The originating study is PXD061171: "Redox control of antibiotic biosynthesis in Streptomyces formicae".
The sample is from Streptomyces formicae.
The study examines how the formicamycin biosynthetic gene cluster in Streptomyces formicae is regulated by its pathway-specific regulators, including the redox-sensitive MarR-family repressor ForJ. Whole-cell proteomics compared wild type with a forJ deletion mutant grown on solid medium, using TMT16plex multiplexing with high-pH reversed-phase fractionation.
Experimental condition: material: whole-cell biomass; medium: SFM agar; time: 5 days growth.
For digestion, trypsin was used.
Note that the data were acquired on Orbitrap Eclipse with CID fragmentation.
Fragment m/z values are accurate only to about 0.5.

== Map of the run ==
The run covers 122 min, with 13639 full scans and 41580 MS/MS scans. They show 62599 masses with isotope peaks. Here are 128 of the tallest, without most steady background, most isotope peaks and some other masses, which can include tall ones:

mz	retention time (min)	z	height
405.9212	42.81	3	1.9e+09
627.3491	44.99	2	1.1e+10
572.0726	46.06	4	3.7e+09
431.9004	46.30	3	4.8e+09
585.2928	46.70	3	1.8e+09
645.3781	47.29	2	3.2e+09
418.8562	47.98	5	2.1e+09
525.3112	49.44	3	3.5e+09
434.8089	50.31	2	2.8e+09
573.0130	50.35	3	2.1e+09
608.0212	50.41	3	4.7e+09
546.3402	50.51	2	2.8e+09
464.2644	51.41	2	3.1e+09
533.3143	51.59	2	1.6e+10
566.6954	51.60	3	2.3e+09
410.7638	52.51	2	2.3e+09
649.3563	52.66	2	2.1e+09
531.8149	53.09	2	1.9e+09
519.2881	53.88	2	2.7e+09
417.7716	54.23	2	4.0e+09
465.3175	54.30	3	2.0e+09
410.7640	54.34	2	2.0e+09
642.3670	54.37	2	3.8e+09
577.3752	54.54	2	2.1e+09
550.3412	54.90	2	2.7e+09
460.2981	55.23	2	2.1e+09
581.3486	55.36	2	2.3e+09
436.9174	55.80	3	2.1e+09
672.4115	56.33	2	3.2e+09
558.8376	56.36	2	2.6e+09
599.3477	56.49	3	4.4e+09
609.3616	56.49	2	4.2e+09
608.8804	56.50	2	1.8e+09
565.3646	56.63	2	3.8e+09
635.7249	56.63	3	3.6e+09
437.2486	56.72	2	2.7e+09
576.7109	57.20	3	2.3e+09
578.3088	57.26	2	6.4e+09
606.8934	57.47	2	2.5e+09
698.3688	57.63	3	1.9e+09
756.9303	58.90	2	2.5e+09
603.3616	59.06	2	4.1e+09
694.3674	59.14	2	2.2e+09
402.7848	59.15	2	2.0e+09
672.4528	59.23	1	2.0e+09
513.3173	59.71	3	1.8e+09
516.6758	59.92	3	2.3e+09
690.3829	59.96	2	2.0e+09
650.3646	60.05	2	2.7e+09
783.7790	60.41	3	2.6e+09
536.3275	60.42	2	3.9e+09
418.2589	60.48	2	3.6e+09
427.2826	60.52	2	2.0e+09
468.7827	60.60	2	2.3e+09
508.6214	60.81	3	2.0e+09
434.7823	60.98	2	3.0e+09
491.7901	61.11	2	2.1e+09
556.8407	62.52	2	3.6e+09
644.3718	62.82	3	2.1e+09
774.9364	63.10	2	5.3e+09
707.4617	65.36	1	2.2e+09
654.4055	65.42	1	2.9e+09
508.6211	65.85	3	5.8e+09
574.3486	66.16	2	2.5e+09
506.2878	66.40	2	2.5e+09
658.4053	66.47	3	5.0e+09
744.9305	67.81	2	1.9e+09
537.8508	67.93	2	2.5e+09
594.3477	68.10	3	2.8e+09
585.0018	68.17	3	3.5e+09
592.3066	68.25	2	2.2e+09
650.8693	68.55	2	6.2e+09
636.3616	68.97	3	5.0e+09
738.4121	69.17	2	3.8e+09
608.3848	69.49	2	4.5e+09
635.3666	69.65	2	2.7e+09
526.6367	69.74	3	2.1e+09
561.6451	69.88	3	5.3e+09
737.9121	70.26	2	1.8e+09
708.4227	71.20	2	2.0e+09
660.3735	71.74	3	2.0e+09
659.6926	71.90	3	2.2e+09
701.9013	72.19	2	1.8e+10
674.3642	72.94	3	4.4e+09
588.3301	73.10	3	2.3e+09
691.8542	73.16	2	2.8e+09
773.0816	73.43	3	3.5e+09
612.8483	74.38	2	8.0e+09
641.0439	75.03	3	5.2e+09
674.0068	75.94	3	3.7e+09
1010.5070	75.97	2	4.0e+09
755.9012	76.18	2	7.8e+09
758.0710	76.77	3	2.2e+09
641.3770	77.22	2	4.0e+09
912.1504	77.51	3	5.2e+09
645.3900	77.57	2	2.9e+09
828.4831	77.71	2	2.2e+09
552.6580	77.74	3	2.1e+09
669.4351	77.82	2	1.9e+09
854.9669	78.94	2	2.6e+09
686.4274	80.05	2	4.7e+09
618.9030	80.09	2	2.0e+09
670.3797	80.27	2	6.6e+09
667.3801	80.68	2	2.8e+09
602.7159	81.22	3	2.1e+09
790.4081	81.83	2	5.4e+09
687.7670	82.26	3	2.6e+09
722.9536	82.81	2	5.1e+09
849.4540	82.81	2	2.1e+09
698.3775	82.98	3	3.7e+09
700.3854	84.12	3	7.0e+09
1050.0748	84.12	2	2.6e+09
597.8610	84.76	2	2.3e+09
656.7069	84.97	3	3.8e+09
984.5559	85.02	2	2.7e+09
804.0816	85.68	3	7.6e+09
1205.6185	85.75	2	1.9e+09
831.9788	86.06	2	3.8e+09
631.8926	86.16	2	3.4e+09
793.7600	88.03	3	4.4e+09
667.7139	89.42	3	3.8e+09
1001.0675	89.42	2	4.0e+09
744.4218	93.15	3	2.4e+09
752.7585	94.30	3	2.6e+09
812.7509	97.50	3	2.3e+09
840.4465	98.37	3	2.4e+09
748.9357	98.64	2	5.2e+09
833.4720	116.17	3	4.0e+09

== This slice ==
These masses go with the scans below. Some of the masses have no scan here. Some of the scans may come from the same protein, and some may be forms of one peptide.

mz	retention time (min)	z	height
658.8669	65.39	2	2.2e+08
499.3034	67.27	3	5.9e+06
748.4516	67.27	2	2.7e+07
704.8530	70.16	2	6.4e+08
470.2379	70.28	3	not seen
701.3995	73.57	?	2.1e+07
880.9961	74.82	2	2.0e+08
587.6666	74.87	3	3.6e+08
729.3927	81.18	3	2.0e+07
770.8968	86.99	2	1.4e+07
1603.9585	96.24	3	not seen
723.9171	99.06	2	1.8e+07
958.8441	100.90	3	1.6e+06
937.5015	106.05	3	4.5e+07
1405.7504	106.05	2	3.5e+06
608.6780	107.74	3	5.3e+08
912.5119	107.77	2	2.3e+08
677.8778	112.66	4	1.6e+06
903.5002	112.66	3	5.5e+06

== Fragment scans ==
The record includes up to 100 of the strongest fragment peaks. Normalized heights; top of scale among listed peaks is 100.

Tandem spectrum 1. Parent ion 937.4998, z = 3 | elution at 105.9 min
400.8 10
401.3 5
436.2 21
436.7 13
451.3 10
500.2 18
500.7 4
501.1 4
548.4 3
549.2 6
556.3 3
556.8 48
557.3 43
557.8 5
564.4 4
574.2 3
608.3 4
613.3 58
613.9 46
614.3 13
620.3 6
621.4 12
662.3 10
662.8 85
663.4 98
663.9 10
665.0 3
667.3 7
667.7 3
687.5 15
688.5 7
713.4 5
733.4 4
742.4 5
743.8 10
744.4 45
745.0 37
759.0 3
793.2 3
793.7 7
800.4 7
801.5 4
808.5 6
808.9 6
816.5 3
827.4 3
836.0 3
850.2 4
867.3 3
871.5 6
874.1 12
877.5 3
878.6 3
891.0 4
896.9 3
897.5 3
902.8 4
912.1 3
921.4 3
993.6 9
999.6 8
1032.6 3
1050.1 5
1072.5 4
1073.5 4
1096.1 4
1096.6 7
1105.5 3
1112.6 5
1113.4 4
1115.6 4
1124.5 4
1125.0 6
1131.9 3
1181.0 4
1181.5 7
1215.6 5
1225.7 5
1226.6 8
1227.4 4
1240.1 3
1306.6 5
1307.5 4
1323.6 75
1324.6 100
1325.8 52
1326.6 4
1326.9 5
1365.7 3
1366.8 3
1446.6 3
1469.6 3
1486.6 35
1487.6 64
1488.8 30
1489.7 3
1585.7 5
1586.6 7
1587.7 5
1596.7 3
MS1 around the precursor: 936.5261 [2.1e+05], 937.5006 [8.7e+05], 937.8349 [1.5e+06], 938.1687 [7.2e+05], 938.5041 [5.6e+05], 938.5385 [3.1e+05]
Identified fragments: b5++ = 400.8; b6++ = 436.2; b7++ = 500.2; y5+ = 549.2; b3-H2O+ = 556.3; y10++ or b8++ = 556.8; b3+ = 574.2; y11++ = 613.9; y6+ = 620.3; y12++ = 662.3; b4+ = 687.5; b4+ isotope = 688.5; y7+ = 733.4; y13++ = 743.8; b5+ = 800.4; b5+ isotope = 801.5; b6+ = 871.5; y9-H2O+ = 993.6; b7+ = 999.6; b9+ = 1225.7; y11+ = 1226.6; y11+ isotope = 1227.4; y12+ = 1323.6; b10+ = 1324.6; b10+ isotope = 1325.8; y13+ = 1486.6; b11+ = 1487.6; b11+ isotope = 1488.8; y14+ = 1585.7
Call: [+304.2071]-GPDILAQLLVYPNTDYLADTASR 99%

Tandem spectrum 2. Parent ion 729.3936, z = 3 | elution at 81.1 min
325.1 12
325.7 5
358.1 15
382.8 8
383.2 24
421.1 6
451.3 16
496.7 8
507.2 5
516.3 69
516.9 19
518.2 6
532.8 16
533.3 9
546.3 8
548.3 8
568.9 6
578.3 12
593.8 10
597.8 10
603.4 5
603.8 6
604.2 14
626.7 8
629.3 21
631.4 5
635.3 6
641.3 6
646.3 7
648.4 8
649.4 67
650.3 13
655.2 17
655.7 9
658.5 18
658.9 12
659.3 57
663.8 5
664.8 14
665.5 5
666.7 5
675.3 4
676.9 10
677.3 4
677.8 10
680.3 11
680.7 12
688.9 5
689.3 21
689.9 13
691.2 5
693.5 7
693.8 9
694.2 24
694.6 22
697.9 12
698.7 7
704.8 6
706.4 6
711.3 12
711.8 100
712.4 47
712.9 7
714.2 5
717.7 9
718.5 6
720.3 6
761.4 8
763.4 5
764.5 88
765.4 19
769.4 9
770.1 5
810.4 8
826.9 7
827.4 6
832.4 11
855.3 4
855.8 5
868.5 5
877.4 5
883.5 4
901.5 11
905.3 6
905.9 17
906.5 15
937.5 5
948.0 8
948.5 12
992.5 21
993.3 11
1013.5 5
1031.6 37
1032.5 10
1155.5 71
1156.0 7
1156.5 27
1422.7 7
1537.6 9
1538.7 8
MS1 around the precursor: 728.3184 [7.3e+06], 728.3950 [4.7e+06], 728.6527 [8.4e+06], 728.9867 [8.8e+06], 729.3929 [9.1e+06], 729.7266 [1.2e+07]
Identified fragments: y4++ = 382.8; y1+ = 451.3; y7++ = 516.3; b7++ = 578.3; y8++ = 597.8; b8++ = 626.7; y3-H2O+ = 631.4; b9-H2O++ = 646.3; b3+ = 648.4; y3+ = 649.4; y3+ isotope = 650.3; b9++ = 655.2; b10++ = 711.8; b4+ = 761.4; y4+ = 764.5; y4+ isotope = 765.4; b11++ = 769.4; y11++ = 770.1; b5+ = 832.4; b13++ = 868.5; b6+ = 992.5; b6+ isotope = 993.3; y7+ = 1031.6; y7+ isotope = 1032.5; b7+ = 1155.5; b10+ = 1422.7; b11+ = 1537.6
Call: [+304.2071]-DDILAC[+57.0215]YPGIDPTK[+304.2071] 99%

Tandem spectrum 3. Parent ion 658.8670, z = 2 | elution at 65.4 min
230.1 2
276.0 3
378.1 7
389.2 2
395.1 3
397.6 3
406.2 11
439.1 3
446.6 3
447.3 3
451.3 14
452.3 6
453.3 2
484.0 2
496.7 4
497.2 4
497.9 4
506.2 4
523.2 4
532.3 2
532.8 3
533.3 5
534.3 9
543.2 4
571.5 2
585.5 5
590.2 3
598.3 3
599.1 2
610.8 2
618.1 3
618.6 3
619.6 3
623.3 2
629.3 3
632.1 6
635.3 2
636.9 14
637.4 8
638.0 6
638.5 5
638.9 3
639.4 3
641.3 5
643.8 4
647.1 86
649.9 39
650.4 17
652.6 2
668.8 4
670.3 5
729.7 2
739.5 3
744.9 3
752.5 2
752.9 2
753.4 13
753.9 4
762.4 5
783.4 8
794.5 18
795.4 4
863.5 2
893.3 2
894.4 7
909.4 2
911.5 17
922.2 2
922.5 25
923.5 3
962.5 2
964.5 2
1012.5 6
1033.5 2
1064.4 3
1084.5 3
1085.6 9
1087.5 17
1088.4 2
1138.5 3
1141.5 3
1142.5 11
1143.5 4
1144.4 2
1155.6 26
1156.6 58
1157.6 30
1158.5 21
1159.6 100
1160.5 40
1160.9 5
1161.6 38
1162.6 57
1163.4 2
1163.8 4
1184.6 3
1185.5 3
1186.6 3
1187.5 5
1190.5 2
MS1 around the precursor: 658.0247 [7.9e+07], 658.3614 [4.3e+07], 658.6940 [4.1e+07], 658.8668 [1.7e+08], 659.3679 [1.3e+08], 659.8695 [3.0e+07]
Identified fragments: y3+ = 395.1; b1+ = 406.2; y4+ = 523.2; b2+ = 534.3; b3-H2O+ = 629.3; precursor-H2O++ = 649.9; y5+ = 670.3; y6+ = 783.4; b4+ = 794.5; b4+ isotope = 795.4; y7+ = 911.5; b5+ = 922.5; b5+ isotope = 923.5; b6+ = 1085.6; b7+ = 1142.5; b7+ isotope = 1143.5
Call: [+304.2071]-TQLFQYGR 99%

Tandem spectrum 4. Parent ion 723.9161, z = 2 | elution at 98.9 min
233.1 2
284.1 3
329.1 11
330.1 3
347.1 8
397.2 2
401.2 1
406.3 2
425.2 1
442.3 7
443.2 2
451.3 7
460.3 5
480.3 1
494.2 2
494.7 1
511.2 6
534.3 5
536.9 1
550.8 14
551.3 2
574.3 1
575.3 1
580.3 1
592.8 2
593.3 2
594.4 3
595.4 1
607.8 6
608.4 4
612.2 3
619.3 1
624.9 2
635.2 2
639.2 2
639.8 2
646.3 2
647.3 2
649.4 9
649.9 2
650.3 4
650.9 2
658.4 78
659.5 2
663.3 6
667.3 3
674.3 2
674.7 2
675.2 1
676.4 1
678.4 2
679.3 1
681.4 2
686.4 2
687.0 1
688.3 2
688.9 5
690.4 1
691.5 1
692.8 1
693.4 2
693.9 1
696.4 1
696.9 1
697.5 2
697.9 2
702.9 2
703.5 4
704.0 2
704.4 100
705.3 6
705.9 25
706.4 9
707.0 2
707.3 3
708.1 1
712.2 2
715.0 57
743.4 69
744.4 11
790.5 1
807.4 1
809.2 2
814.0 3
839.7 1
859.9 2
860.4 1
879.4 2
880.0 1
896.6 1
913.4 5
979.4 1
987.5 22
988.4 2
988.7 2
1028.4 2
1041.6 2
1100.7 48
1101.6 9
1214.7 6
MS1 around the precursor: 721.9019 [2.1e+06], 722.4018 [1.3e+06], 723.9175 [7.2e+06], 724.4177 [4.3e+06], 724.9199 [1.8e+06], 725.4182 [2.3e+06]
Identified fragments: y3-H2O+ = 329.1; y3+ = 347.1; b1+ = 406.3; y4-H2O+ = 442.3; y4+ = 460.3; b2+ = 534.3; b4+ = 704.4; b4+ isotope = 705.3; precursor-H2O++ = 715.0; y6+ = 743.4; y6+ isotope = 744.4; y8+ = 913.4; b6+ = 987.5; b6+ isotope = 988.4; y9+ = 1041.6; b7+ = 1100.7; b7+ isotope = 1101.6; b8+ = 1214.7
Call: [+304.2071]-TQGLPWINTL 99%

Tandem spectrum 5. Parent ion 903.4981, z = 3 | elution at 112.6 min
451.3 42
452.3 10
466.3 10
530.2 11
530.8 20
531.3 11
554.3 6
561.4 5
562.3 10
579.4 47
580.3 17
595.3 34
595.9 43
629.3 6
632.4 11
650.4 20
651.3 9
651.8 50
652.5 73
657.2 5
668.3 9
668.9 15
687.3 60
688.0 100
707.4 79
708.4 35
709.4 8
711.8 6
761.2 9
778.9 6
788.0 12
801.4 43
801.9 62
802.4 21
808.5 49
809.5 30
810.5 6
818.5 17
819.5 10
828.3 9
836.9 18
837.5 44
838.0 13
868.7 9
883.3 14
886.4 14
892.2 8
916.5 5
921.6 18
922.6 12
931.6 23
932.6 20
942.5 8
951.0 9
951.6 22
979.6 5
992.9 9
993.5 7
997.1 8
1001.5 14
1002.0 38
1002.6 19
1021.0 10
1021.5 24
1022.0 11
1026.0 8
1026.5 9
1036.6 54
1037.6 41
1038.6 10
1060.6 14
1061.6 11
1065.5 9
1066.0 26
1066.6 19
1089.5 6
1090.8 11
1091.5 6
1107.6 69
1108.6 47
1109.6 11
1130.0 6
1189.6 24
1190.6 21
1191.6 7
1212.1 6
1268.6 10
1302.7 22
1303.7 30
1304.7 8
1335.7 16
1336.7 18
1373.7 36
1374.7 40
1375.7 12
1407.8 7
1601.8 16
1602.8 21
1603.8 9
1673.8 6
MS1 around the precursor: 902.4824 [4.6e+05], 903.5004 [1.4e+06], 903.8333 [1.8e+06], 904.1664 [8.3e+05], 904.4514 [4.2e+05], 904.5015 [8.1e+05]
Identified fragments: y1+ = 451.3; y1+ isotope = 452.3; y8++ = 554.3; y2-H2O+ = 561.4; y2+ = 579.4; y2+ isotope = 580.3; b3+ = 632.4; y3+ = 650.4; y3+ isotope = 651.3; y10++ = 668.3; b10++ = 687.3; y4+ = 707.4; y4+ isotope = 708.4; b12++ = 801.9; y5+ = 808.5; y5+ isotope = 809.5; b5+ = 818.5; b5+ isotope = 819.5; b13++ = 836.9; y6+ = 921.6; y6+ isotope = 922.6; b6+ = 931.6; b15++ = 951.0; b16++ = 1002.0; y7+ = 1036.6; y7+ isotope = 1037.6; b7+ = 1060.6; b7+ isotope = 1061.6; b18++ = 1065.5; y8+ = 1107.6; y8+ isotope = 1108.6; b8+ = 1189.6; b8+ isotope = 1190.6; b9+ = 1302.7; y10+ = 1335.7; b10+ = 1373.7; b12+ = 1601.8
Call: [+304.2071]-DLVDALEELADLADLTGAQK[+304.2071] 99%

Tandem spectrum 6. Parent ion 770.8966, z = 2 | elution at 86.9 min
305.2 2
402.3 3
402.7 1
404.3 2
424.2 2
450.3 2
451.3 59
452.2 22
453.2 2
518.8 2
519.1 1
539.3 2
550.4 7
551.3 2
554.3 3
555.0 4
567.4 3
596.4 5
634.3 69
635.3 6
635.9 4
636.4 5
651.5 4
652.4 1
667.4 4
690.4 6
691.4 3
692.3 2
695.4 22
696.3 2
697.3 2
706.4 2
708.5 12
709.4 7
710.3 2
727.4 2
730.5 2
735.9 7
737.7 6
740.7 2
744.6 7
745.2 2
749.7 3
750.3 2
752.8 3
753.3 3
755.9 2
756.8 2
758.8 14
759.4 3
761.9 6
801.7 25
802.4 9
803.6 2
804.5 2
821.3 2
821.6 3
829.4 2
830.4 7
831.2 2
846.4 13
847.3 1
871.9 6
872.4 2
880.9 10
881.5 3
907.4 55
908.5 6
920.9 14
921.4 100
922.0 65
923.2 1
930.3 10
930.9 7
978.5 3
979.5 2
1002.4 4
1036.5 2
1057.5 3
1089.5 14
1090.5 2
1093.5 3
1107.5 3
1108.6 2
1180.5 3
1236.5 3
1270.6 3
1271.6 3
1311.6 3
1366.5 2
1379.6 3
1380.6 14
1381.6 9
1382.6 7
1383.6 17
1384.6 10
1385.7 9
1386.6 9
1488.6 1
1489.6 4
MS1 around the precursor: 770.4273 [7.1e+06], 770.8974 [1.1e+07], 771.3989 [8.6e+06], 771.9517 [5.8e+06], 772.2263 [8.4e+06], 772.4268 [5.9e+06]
Identified fragments: a1+ = 424.2; b1+ = 452.2; b1+ isotope = 453.2; b2+ = 539.3; b3+ = 596.4; y4+ = 634.3; y4+ isotope = 635.3; a4+ = 667.4; b4+ = 695.4; b4+ isotope = 696.3; precursor-H2O++ = 761.9; y6-NH3+ = 829.4; y6+ = 846.4; y6+ isotope = 847.3; b6+ = 907.4; b6+ isotope = 908.5; y8+ = 1002.4; y9+ = 1089.5; y9+ isotope = 1090.5; b7+ = 1093.5; b8+ = 1180.5; b9+ = 1366.5
Call: [+304.2071]-FSGVPDWSWR 99%

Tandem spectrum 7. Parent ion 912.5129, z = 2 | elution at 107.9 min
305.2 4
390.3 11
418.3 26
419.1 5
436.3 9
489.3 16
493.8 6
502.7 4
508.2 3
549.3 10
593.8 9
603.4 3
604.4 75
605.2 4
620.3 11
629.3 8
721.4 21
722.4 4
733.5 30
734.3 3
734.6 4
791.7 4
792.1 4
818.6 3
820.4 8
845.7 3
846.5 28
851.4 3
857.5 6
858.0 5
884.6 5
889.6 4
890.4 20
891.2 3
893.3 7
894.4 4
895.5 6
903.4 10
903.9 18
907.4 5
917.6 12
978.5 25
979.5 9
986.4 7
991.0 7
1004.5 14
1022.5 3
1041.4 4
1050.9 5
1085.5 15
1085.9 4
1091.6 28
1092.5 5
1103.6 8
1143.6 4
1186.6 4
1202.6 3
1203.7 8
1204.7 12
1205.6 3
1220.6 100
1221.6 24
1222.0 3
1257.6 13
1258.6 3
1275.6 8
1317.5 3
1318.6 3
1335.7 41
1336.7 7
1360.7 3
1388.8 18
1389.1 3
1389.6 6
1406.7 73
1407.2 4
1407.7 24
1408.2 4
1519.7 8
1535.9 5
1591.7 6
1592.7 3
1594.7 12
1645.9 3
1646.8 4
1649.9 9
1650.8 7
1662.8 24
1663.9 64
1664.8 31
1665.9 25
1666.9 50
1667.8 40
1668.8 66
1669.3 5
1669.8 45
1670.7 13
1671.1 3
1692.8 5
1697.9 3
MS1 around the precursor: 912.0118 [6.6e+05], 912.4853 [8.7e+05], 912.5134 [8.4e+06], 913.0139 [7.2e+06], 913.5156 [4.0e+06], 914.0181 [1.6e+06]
Identified fragments: a1+ = 390.3; b1+ = 418.3; y3+ = 436.3; b2+ = 489.3; y4+ = 549.3; y5-NH3+ = 603.4; b3+ = 604.4; b3+ isotope = 605.2; y5+ = 620.3; y6+ = 721.4; y6+ isotope = 722.4; b4+ = 733.5; a5+ = 818.6; y7+ = 820.4; b5+ = 846.5; y8-NH3+ = 890.4; precursor-H2O++ = 903.4; y8+ = 907.4; b6+ = 917.6; y9+ = 978.5; y9+ isotope = 979.5; b7+ = 1004.5; y10+ = 1091.6; y10+ isotope = 1092.5; b8+ = 1103.6; b9-H2O+ = 1186.6; y11-H2O+ = 1202.6; y11-NH3+ = 1203.7; b9+ = 1204.7; b9+ isotope = 1205.6; y11+ = 1220.6; y11+ isotope = 1221.6; b10-H2O+ = 1257.6; b10-H2O+ isotope = 1258.6; b10+ = 1275.6; y12-NH3+ = 1318.6; y12+ = 1335.7; y12+ isotope = 1336.7; b11+ = 1388.8; y13+ = 1406.7; b12+ = 1535.9; b13+ = 1649.9; b13+ isotope = 1650.8
Call: [+304.2071]-LADELASVTALFNR 99%

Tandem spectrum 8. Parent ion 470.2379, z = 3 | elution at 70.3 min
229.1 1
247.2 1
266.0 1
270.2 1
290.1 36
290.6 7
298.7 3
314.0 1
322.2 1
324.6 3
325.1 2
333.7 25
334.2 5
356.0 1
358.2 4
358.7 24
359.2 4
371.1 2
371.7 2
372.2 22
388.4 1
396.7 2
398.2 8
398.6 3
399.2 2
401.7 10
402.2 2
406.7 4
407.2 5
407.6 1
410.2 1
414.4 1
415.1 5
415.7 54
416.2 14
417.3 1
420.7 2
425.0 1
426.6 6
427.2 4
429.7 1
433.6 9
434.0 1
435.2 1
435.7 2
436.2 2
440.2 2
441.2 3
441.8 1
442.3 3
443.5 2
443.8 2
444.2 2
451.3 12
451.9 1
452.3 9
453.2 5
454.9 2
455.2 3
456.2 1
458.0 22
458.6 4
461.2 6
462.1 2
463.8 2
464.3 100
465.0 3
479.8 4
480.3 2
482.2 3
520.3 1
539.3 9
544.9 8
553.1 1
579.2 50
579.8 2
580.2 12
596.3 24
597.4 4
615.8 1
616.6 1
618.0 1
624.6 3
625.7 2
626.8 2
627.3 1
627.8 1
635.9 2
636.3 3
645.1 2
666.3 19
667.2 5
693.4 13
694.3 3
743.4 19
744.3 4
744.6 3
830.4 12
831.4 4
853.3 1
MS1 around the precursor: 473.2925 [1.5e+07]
Identified fragments: y4++ = 290.1; y5++ = 333.7; b4++ = 372.2; y6-H2O++ = 398.2; b5++ = 415.7; y7++ = 435.7; a1+ = 440.2; y3+ = 482.2; b2+ = 539.3; y4+ = 579.2; b3+ = 596.3; b3+ isotope = 597.4; y5+ = 666.3; y5+ isotope = 667.2; b4+ = 743.4; b4+ isotope = 744.3; b5+ = 830.4; b5+ isotope = 831.4
Call: [+304.2071]-YAGFSPC[+57.0215]FR 99%

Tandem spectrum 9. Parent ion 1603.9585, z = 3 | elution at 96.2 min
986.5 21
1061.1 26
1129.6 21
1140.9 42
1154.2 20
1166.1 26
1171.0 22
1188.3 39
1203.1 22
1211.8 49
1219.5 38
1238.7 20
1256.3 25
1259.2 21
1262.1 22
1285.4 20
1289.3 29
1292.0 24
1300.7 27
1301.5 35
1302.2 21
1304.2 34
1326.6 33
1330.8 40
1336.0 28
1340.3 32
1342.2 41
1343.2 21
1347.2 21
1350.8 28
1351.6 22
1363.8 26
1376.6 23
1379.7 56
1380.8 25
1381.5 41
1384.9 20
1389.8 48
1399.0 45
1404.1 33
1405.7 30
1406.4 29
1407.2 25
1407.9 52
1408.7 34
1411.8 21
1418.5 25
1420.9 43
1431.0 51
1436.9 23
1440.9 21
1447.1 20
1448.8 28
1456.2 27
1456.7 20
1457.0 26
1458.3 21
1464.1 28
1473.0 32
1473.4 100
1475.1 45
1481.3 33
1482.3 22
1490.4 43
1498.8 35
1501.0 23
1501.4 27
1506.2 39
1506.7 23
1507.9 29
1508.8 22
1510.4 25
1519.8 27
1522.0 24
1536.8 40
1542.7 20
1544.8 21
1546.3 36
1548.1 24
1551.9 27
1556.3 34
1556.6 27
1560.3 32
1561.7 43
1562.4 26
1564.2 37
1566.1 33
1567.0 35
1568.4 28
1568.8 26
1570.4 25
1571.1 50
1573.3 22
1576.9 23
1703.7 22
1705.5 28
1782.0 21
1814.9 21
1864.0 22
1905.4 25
Identified fragments: no ion series assigned
Call: no reliable match

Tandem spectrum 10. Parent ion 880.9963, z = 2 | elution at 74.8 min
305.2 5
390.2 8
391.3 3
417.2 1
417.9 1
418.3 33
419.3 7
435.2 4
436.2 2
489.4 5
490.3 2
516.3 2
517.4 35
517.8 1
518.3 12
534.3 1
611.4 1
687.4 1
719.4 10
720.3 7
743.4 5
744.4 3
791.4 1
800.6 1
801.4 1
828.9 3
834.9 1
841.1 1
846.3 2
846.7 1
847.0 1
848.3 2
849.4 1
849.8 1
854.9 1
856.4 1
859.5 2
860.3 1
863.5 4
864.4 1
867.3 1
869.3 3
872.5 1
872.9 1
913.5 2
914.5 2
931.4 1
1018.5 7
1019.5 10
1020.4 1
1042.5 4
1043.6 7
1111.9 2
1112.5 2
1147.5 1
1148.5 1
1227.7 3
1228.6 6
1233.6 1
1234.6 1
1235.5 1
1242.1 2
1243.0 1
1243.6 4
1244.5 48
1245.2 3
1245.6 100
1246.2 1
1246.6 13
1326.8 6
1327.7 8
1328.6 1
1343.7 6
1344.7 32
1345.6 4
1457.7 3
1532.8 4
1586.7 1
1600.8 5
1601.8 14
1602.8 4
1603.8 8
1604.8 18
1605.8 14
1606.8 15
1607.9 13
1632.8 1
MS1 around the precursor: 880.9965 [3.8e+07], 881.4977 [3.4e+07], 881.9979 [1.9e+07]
Identified fragments: a1+ = 390.2; b1+ = 418.3; b1+ isotope = 419.3; y3+ = 435.2; a2+ = 489.4; b2+ = 517.4; y4+ = 534.3; y6+ = 719.4; b4+ = 743.4; b4+ isotope = 744.4; y7+ = 848.3; y7+ isotope = 849.4; y9+ = 1018.5; b7+ = 1042.5; b9+ = 1227.7; y11+ = 1244.5; b10+ = 1326.8; y12+ = 1343.7
Call: [+304.2071]-LVPEGIEGQVPYR 99%

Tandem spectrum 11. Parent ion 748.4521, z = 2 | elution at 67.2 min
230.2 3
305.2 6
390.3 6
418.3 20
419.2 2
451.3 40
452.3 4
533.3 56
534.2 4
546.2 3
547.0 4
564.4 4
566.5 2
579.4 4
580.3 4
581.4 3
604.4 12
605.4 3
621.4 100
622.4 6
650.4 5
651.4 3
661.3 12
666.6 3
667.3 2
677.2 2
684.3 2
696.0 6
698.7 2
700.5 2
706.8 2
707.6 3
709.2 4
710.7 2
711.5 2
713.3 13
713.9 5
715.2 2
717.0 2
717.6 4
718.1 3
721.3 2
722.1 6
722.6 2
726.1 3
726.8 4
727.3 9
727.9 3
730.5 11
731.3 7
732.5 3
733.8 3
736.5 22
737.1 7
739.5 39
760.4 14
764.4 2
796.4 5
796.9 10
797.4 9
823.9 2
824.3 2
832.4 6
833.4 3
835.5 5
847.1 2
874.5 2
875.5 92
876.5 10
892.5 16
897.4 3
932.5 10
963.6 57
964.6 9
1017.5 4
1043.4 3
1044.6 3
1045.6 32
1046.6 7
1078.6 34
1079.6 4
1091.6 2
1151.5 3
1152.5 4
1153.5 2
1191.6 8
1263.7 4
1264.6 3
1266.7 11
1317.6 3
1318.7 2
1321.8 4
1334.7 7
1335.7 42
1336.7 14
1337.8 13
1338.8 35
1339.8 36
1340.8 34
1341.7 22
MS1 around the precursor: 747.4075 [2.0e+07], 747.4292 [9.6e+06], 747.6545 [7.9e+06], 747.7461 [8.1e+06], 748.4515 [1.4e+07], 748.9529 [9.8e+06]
Identified fragments: a1+ = 390.3; b1+ = 418.3; b1+ isotope = 419.2; y1+ = 451.3; y1+ isotope = 452.3; b2+ = 533.3; b2+ isotope = 534.2; y2+ = 564.4; b3+ = 604.4; b3+ isotope = 605.4; y3+ = 621.4; y3+ isotope = 622.4; b4+ = 661.3; y4+ = 736.5; precursor-H2O++ = 739.5; b5+ = 760.4; y5+ = 835.5; y6-H2O+ = 874.5; b6+ = 875.5; b6+ isotope = 876.5; y6+ = 892.5; b7+ = 932.5; y7+ = 963.6; y7+ isotope = 964.6; b8+ = 1045.6; b8+ isotope = 1046.6; y8+ = 1078.6; y8+ isotope = 1079.6
Call: [+304.2071]-IDAGVDGIK[+304.2071] 99%

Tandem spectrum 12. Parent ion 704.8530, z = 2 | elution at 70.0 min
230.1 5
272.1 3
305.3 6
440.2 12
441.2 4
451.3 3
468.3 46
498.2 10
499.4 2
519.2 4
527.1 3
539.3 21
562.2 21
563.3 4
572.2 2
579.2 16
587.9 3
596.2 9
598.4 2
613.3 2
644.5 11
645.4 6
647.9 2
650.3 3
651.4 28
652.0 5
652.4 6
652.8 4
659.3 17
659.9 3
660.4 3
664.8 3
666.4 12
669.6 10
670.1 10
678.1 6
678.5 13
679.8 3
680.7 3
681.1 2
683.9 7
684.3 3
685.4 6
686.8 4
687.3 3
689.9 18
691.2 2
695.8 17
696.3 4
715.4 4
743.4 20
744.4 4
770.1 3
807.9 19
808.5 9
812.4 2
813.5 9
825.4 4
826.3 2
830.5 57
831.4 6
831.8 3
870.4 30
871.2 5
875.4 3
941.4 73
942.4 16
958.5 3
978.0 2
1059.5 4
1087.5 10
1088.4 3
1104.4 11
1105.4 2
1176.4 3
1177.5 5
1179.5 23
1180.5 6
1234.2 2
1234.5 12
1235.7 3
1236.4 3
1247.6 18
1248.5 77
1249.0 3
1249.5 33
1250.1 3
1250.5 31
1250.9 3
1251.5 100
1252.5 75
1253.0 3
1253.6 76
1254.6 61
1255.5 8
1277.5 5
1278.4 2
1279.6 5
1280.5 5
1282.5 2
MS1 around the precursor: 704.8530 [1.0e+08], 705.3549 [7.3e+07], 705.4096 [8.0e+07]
The same neutral mass as scan 8, at another charge and at about the same time. The peaks in common include that scan's b2+, b3+, b4+, b5+, y4+ and y5+.
Identified fragments: a1+ = 440.2; b1+ = 468.3; b2+ = 539.3; y4-NH3+ = 562.2; y4-NH3+ isotope = 563.3; y4+ = 579.2; b3+ = 596.2; y5+ = 666.4; precursor-H2O++ = 695.8; a4+ = 715.4; b4+ = 743.4; b4+ isotope = 744.4; b5-H2O+ = 812.4; y6+ = 813.5; b5+ = 830.5; b5+ isotope = 831.4; y7+ = 870.4; y7+ isotope = 871.2; y8+ = 941.4; y8+ isotope = 942.4; a7+ = 1059.5; b7+ = 1087.5; b7+ isotope = 1088.4; b8+ = 1234.5; b8+ isotope = 1235.7
Call: [+304.2071]-YAGFSPC[+57.0215]FR 99%

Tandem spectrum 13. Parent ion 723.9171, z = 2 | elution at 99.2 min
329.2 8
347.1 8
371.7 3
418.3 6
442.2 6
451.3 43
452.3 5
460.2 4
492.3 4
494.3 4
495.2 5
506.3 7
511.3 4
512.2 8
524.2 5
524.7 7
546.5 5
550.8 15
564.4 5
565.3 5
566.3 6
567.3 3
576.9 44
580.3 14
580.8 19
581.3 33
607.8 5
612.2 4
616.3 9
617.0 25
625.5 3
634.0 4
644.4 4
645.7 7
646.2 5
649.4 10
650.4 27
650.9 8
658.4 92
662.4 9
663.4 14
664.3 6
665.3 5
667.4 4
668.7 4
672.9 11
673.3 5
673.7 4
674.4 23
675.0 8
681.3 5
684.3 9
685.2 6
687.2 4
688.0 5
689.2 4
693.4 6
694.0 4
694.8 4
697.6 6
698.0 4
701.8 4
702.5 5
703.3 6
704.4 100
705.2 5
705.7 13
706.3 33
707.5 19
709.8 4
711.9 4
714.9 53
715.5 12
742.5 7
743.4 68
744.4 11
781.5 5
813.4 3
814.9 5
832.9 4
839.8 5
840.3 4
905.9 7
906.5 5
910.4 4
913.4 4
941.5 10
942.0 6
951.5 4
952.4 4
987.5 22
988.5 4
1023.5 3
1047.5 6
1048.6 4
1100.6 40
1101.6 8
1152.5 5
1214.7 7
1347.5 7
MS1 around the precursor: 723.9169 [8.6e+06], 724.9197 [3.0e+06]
Same precursor as scan 4 and at about the same time. Recurring here: scan 4's b4+, b6+, b7+, b8+, y3+, y4+, y6+ and y8+.
Identified fragments: y3-H2O+ = 329.2; y3+ = 347.1; y4-H2O+ = 442.2; y4+ = 460.2; a2+ = 506.3; b4+ = 704.4; precursor-H2O++ = 714.9; y6+ = 743.4; y6+ isotope = 744.4; y8+ = 913.4; b6+ = 987.5; b6+ isotope = 988.5; y9-H2O+ = 1023.5; b7+ = 1100.6; b7+ isotope = 1101.6; b8+ = 1214.7
Call: [+304.2071]-TQGLPWINTL 99%

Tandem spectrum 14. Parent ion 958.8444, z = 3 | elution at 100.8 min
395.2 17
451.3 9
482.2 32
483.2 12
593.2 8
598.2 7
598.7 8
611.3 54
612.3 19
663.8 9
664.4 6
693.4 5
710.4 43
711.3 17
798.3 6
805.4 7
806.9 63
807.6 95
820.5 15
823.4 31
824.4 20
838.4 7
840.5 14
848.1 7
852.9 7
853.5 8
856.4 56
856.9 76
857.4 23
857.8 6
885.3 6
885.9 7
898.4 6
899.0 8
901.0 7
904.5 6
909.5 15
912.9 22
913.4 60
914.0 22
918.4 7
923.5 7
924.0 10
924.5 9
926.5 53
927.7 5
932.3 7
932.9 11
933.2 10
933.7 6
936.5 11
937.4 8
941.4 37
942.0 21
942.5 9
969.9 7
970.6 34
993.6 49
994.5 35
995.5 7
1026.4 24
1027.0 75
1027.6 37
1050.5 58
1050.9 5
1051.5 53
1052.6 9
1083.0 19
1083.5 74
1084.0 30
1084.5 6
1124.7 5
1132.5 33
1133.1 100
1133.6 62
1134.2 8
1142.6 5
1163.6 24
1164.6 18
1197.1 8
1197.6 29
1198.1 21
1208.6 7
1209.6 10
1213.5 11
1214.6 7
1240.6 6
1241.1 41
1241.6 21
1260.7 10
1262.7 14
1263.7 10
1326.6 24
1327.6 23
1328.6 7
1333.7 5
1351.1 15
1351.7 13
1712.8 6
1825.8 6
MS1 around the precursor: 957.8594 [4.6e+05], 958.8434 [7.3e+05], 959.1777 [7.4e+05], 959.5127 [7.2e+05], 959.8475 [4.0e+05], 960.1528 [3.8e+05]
Identified fragments: y3+ = 395.2; y4+ = 482.2; y4+ isotope = 483.2; y5-H2O+ = 593.2; y5+ = 611.3; y5+ isotope = 612.3; b10++ = 663.8; y6-NH3+ = 693.4; y6+ = 710.4; y6+ isotope = 711.3; y7-H2O+ = 805.4; b13++ = 806.9; y7+ = 823.4; y7+ isotope = 824.4; b5+ = 840.5; b14++ = 856.9; b15++ = 913.4; y8-H2O+ = 918.4; a6+ = 926.5; y8+ = 936.5; b16++ = 941.4; b17++ = 969.9; y9+ = 993.6; y9+ isotope = 994.5; b18++ = 1027.0; a7+ = 1027.6; y10+ = 1050.5; b19++ = 1083.5; b20++ = 1133.1; b8+ = 1142.6; y11+ = 1163.6; y11+ isotope = 1164.6; b21++ = 1197.6; b9+ = 1213.5; b9+ isotope = 1214.6; b22++ = 1241.1; b23-H2O++ or b23-NH3++ = 1260.7; y12+ = 1262.7; y12+ isotope = 1263.7; b10+ = 1326.6; b10+ isotope = 1327.6; y13+ = 1333.7; b24++ = 1351.1
Call: [+304.2071]-SM[+15.9949]TTVNTSAISQAVIGGLLVESGYR 99%

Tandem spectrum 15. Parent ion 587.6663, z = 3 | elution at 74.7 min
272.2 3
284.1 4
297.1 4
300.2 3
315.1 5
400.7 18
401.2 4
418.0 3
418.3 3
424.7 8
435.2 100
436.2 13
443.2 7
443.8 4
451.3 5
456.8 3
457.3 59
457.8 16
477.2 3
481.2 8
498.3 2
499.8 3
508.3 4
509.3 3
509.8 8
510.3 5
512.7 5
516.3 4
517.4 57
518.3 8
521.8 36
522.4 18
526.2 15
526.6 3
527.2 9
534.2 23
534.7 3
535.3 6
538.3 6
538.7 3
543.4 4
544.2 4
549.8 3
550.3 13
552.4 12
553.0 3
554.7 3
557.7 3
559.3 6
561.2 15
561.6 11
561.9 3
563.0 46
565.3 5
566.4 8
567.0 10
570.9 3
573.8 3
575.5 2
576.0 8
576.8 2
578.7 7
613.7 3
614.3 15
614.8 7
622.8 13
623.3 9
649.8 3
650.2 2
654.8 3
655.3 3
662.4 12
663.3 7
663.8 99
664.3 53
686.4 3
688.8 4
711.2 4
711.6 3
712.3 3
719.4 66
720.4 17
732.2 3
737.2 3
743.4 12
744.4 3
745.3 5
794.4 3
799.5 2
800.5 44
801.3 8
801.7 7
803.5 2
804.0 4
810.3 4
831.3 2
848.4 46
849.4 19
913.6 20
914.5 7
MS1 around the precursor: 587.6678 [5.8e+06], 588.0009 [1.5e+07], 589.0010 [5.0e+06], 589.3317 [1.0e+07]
The same neutral mass as scan 10, at another charge and at about the same time. Recurring here: that scan's b1+, b2+, b4+, y3+, y4+, y6+ and y7+.
Identified fragments: b5++ = 400.7; b1+ = 418.3; y7++ = 424.7; y3+ = 435.2; y3+ isotope = 436.2; b6++ = 457.3; y8++ = 481.2; b2+ = 517.4; b2+ isotope = 518.3; b7++ = 521.8; y4+ = 534.2; b8++ = 550.3; y11++ = 622.8; y5+ = 662.4; b10++ = 663.8; y6+ = 719.4; y6+ isotope = 720.4; b4+ = 743.4; b4+ isotope = 744.4; b5+ = 800.5; b5+ isotope = 801.3; y7+ = 848.4; y7+ isotope = 849.4; b6+ = 913.6; b6+ isotope = 914.5
Call: [+304.2071]-LVPEGIEGQVPYR 99%

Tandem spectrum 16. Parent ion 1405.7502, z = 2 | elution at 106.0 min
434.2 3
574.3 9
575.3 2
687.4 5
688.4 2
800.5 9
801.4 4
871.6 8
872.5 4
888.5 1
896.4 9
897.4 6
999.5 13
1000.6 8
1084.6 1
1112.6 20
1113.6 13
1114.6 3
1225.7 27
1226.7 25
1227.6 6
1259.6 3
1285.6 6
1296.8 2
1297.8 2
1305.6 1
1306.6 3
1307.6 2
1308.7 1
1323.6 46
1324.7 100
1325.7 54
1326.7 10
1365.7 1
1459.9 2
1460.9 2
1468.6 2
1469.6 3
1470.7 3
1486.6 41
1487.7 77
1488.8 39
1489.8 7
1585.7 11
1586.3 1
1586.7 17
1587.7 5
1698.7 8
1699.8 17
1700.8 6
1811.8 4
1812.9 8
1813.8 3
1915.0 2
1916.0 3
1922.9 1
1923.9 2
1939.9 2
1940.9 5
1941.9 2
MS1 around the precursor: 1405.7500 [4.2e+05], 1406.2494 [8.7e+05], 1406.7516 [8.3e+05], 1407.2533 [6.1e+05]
Same neutral mass as scan 1, in a different charge state and at about the same time. Recurring here: scan 1's b6+, b7+, b9+, b10+, b11+, y12+, y13+ and y14+.
Identified fragments: y4+ = 434.2; b3+ = 574.3; b3+ isotope = 575.3; b4+ = 687.4; b4+ isotope = 688.4; b5+ = 800.5; b5+ isotope = 801.4; b6+ = 871.6; b6+ isotope = 872.5; y8+ = 896.4; y8+ isotope = 897.4; b7+ = 999.5; b7+ isotope = 1000.6; b8+ or y10+ = 1112.6; b9+ = 1225.7; y12-H2O+ = 1305.6; y12-NH3+ = 1306.6; y12-NH3+ isotope = 1307.6; y12+ = 1323.6; b10+ = 1324.7; b10+ isotope = 1325.7; a11+ = 1459.9; y13-H2O+ = 1468.6; y13+ = 1486.6; b11+ = 1487.7; b11+ isotope = 1488.8; y14+ = 1585.7; y15+ = 1698.7; y16+ = 1811.8; b15+ = 1915.0
Call: [+304.2071]-GPDILAQLLVYPNTDYLADTASR 99%

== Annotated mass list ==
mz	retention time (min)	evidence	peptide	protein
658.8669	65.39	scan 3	[+304.2071]-TQLFQYGR	Putative aminotransferase (A0A291QJI4)
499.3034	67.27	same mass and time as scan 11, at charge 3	[+304.2071]-IDAGVDGIK[+304.2071]	guaB
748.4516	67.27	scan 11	[+304.2071]-IDAGVDGIK[+304.2071]	guaB
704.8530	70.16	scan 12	[+304.2071]-YAGFSPC[+57.0215]FR	serS
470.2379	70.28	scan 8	[+304.2071]-YAGFSPC[+57.0215]FR	serS
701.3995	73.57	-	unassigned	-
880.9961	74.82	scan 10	[+304.2071]-LVPEGIEGQVPYR	guaB
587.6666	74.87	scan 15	[+304.2071]-LVPEGIEGQVPYR	guaB
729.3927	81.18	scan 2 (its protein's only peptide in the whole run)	[+304.2071]-DDILAC[+57.0215]YPGIDPTK[+304.2071]	D-inositol 3-phosphate glycosyltransferase (A0A291QLR5) (rests on one peptide)
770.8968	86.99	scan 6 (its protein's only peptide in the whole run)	[+304.2071]-FSGVPDWSWR	Membrane protein (A0A291Q0F6) (rests on one peptide)
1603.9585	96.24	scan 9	unassigned	-
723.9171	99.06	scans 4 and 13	[+304.2071]-TQGLPWINTL	Peptidase S45, penicillin amidase (A0A291Q1Q8)
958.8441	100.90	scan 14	[+304.2071]-SM[+15.9949]TTVNTSAISQAVIGGLLVESGYR	Putative aminotransferase (A0A291QJI4)
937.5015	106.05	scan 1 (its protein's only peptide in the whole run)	[+304.2071]-GPDILAQLLVYPNTDYLADTASR	Esterase/lipase/thioesterase (A0A291QJ27) (rests on one peptide)
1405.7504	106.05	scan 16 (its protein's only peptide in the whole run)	[+304.2071]-GPDILAQLLVYPNTDYLADTASR	Esterase/lipase/thioesterase (A0A291QJ27) (rests on one peptide)
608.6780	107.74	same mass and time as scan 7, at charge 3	[+304.2071]-LADELASVTALFNR	atpH
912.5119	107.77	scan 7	[+304.2071]-LADELASVTALFNR	atpH
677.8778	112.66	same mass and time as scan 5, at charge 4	[+304.2071]-DLVDALEELADLADLTGAQK[+304.2071]	atpH
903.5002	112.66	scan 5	[+304.2071]-DLVDALEELADLADLTGAQK[+304.2071]	atpH

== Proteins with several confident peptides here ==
- Scans 3 and 14: 2 peptides of Putative aminotransferase (KY5_6710c, A0A291QJI4). These scans cover residues 87-94 and 303-327 of its 447 residues.
- Scans 5 and 7: 2 peptides of ATP synthase subunit delta (atpH, A0A291QG59). These scans cover residues 32-45 and 96-115 of its 274 residues.
- Scans 10, 11 and 15: 2 peptides of Inosine-5'-monophosphate dehydrogenase (guaB, A0A291QED6). These scans cover residues 295-303 and 426-438 of its 502 residues.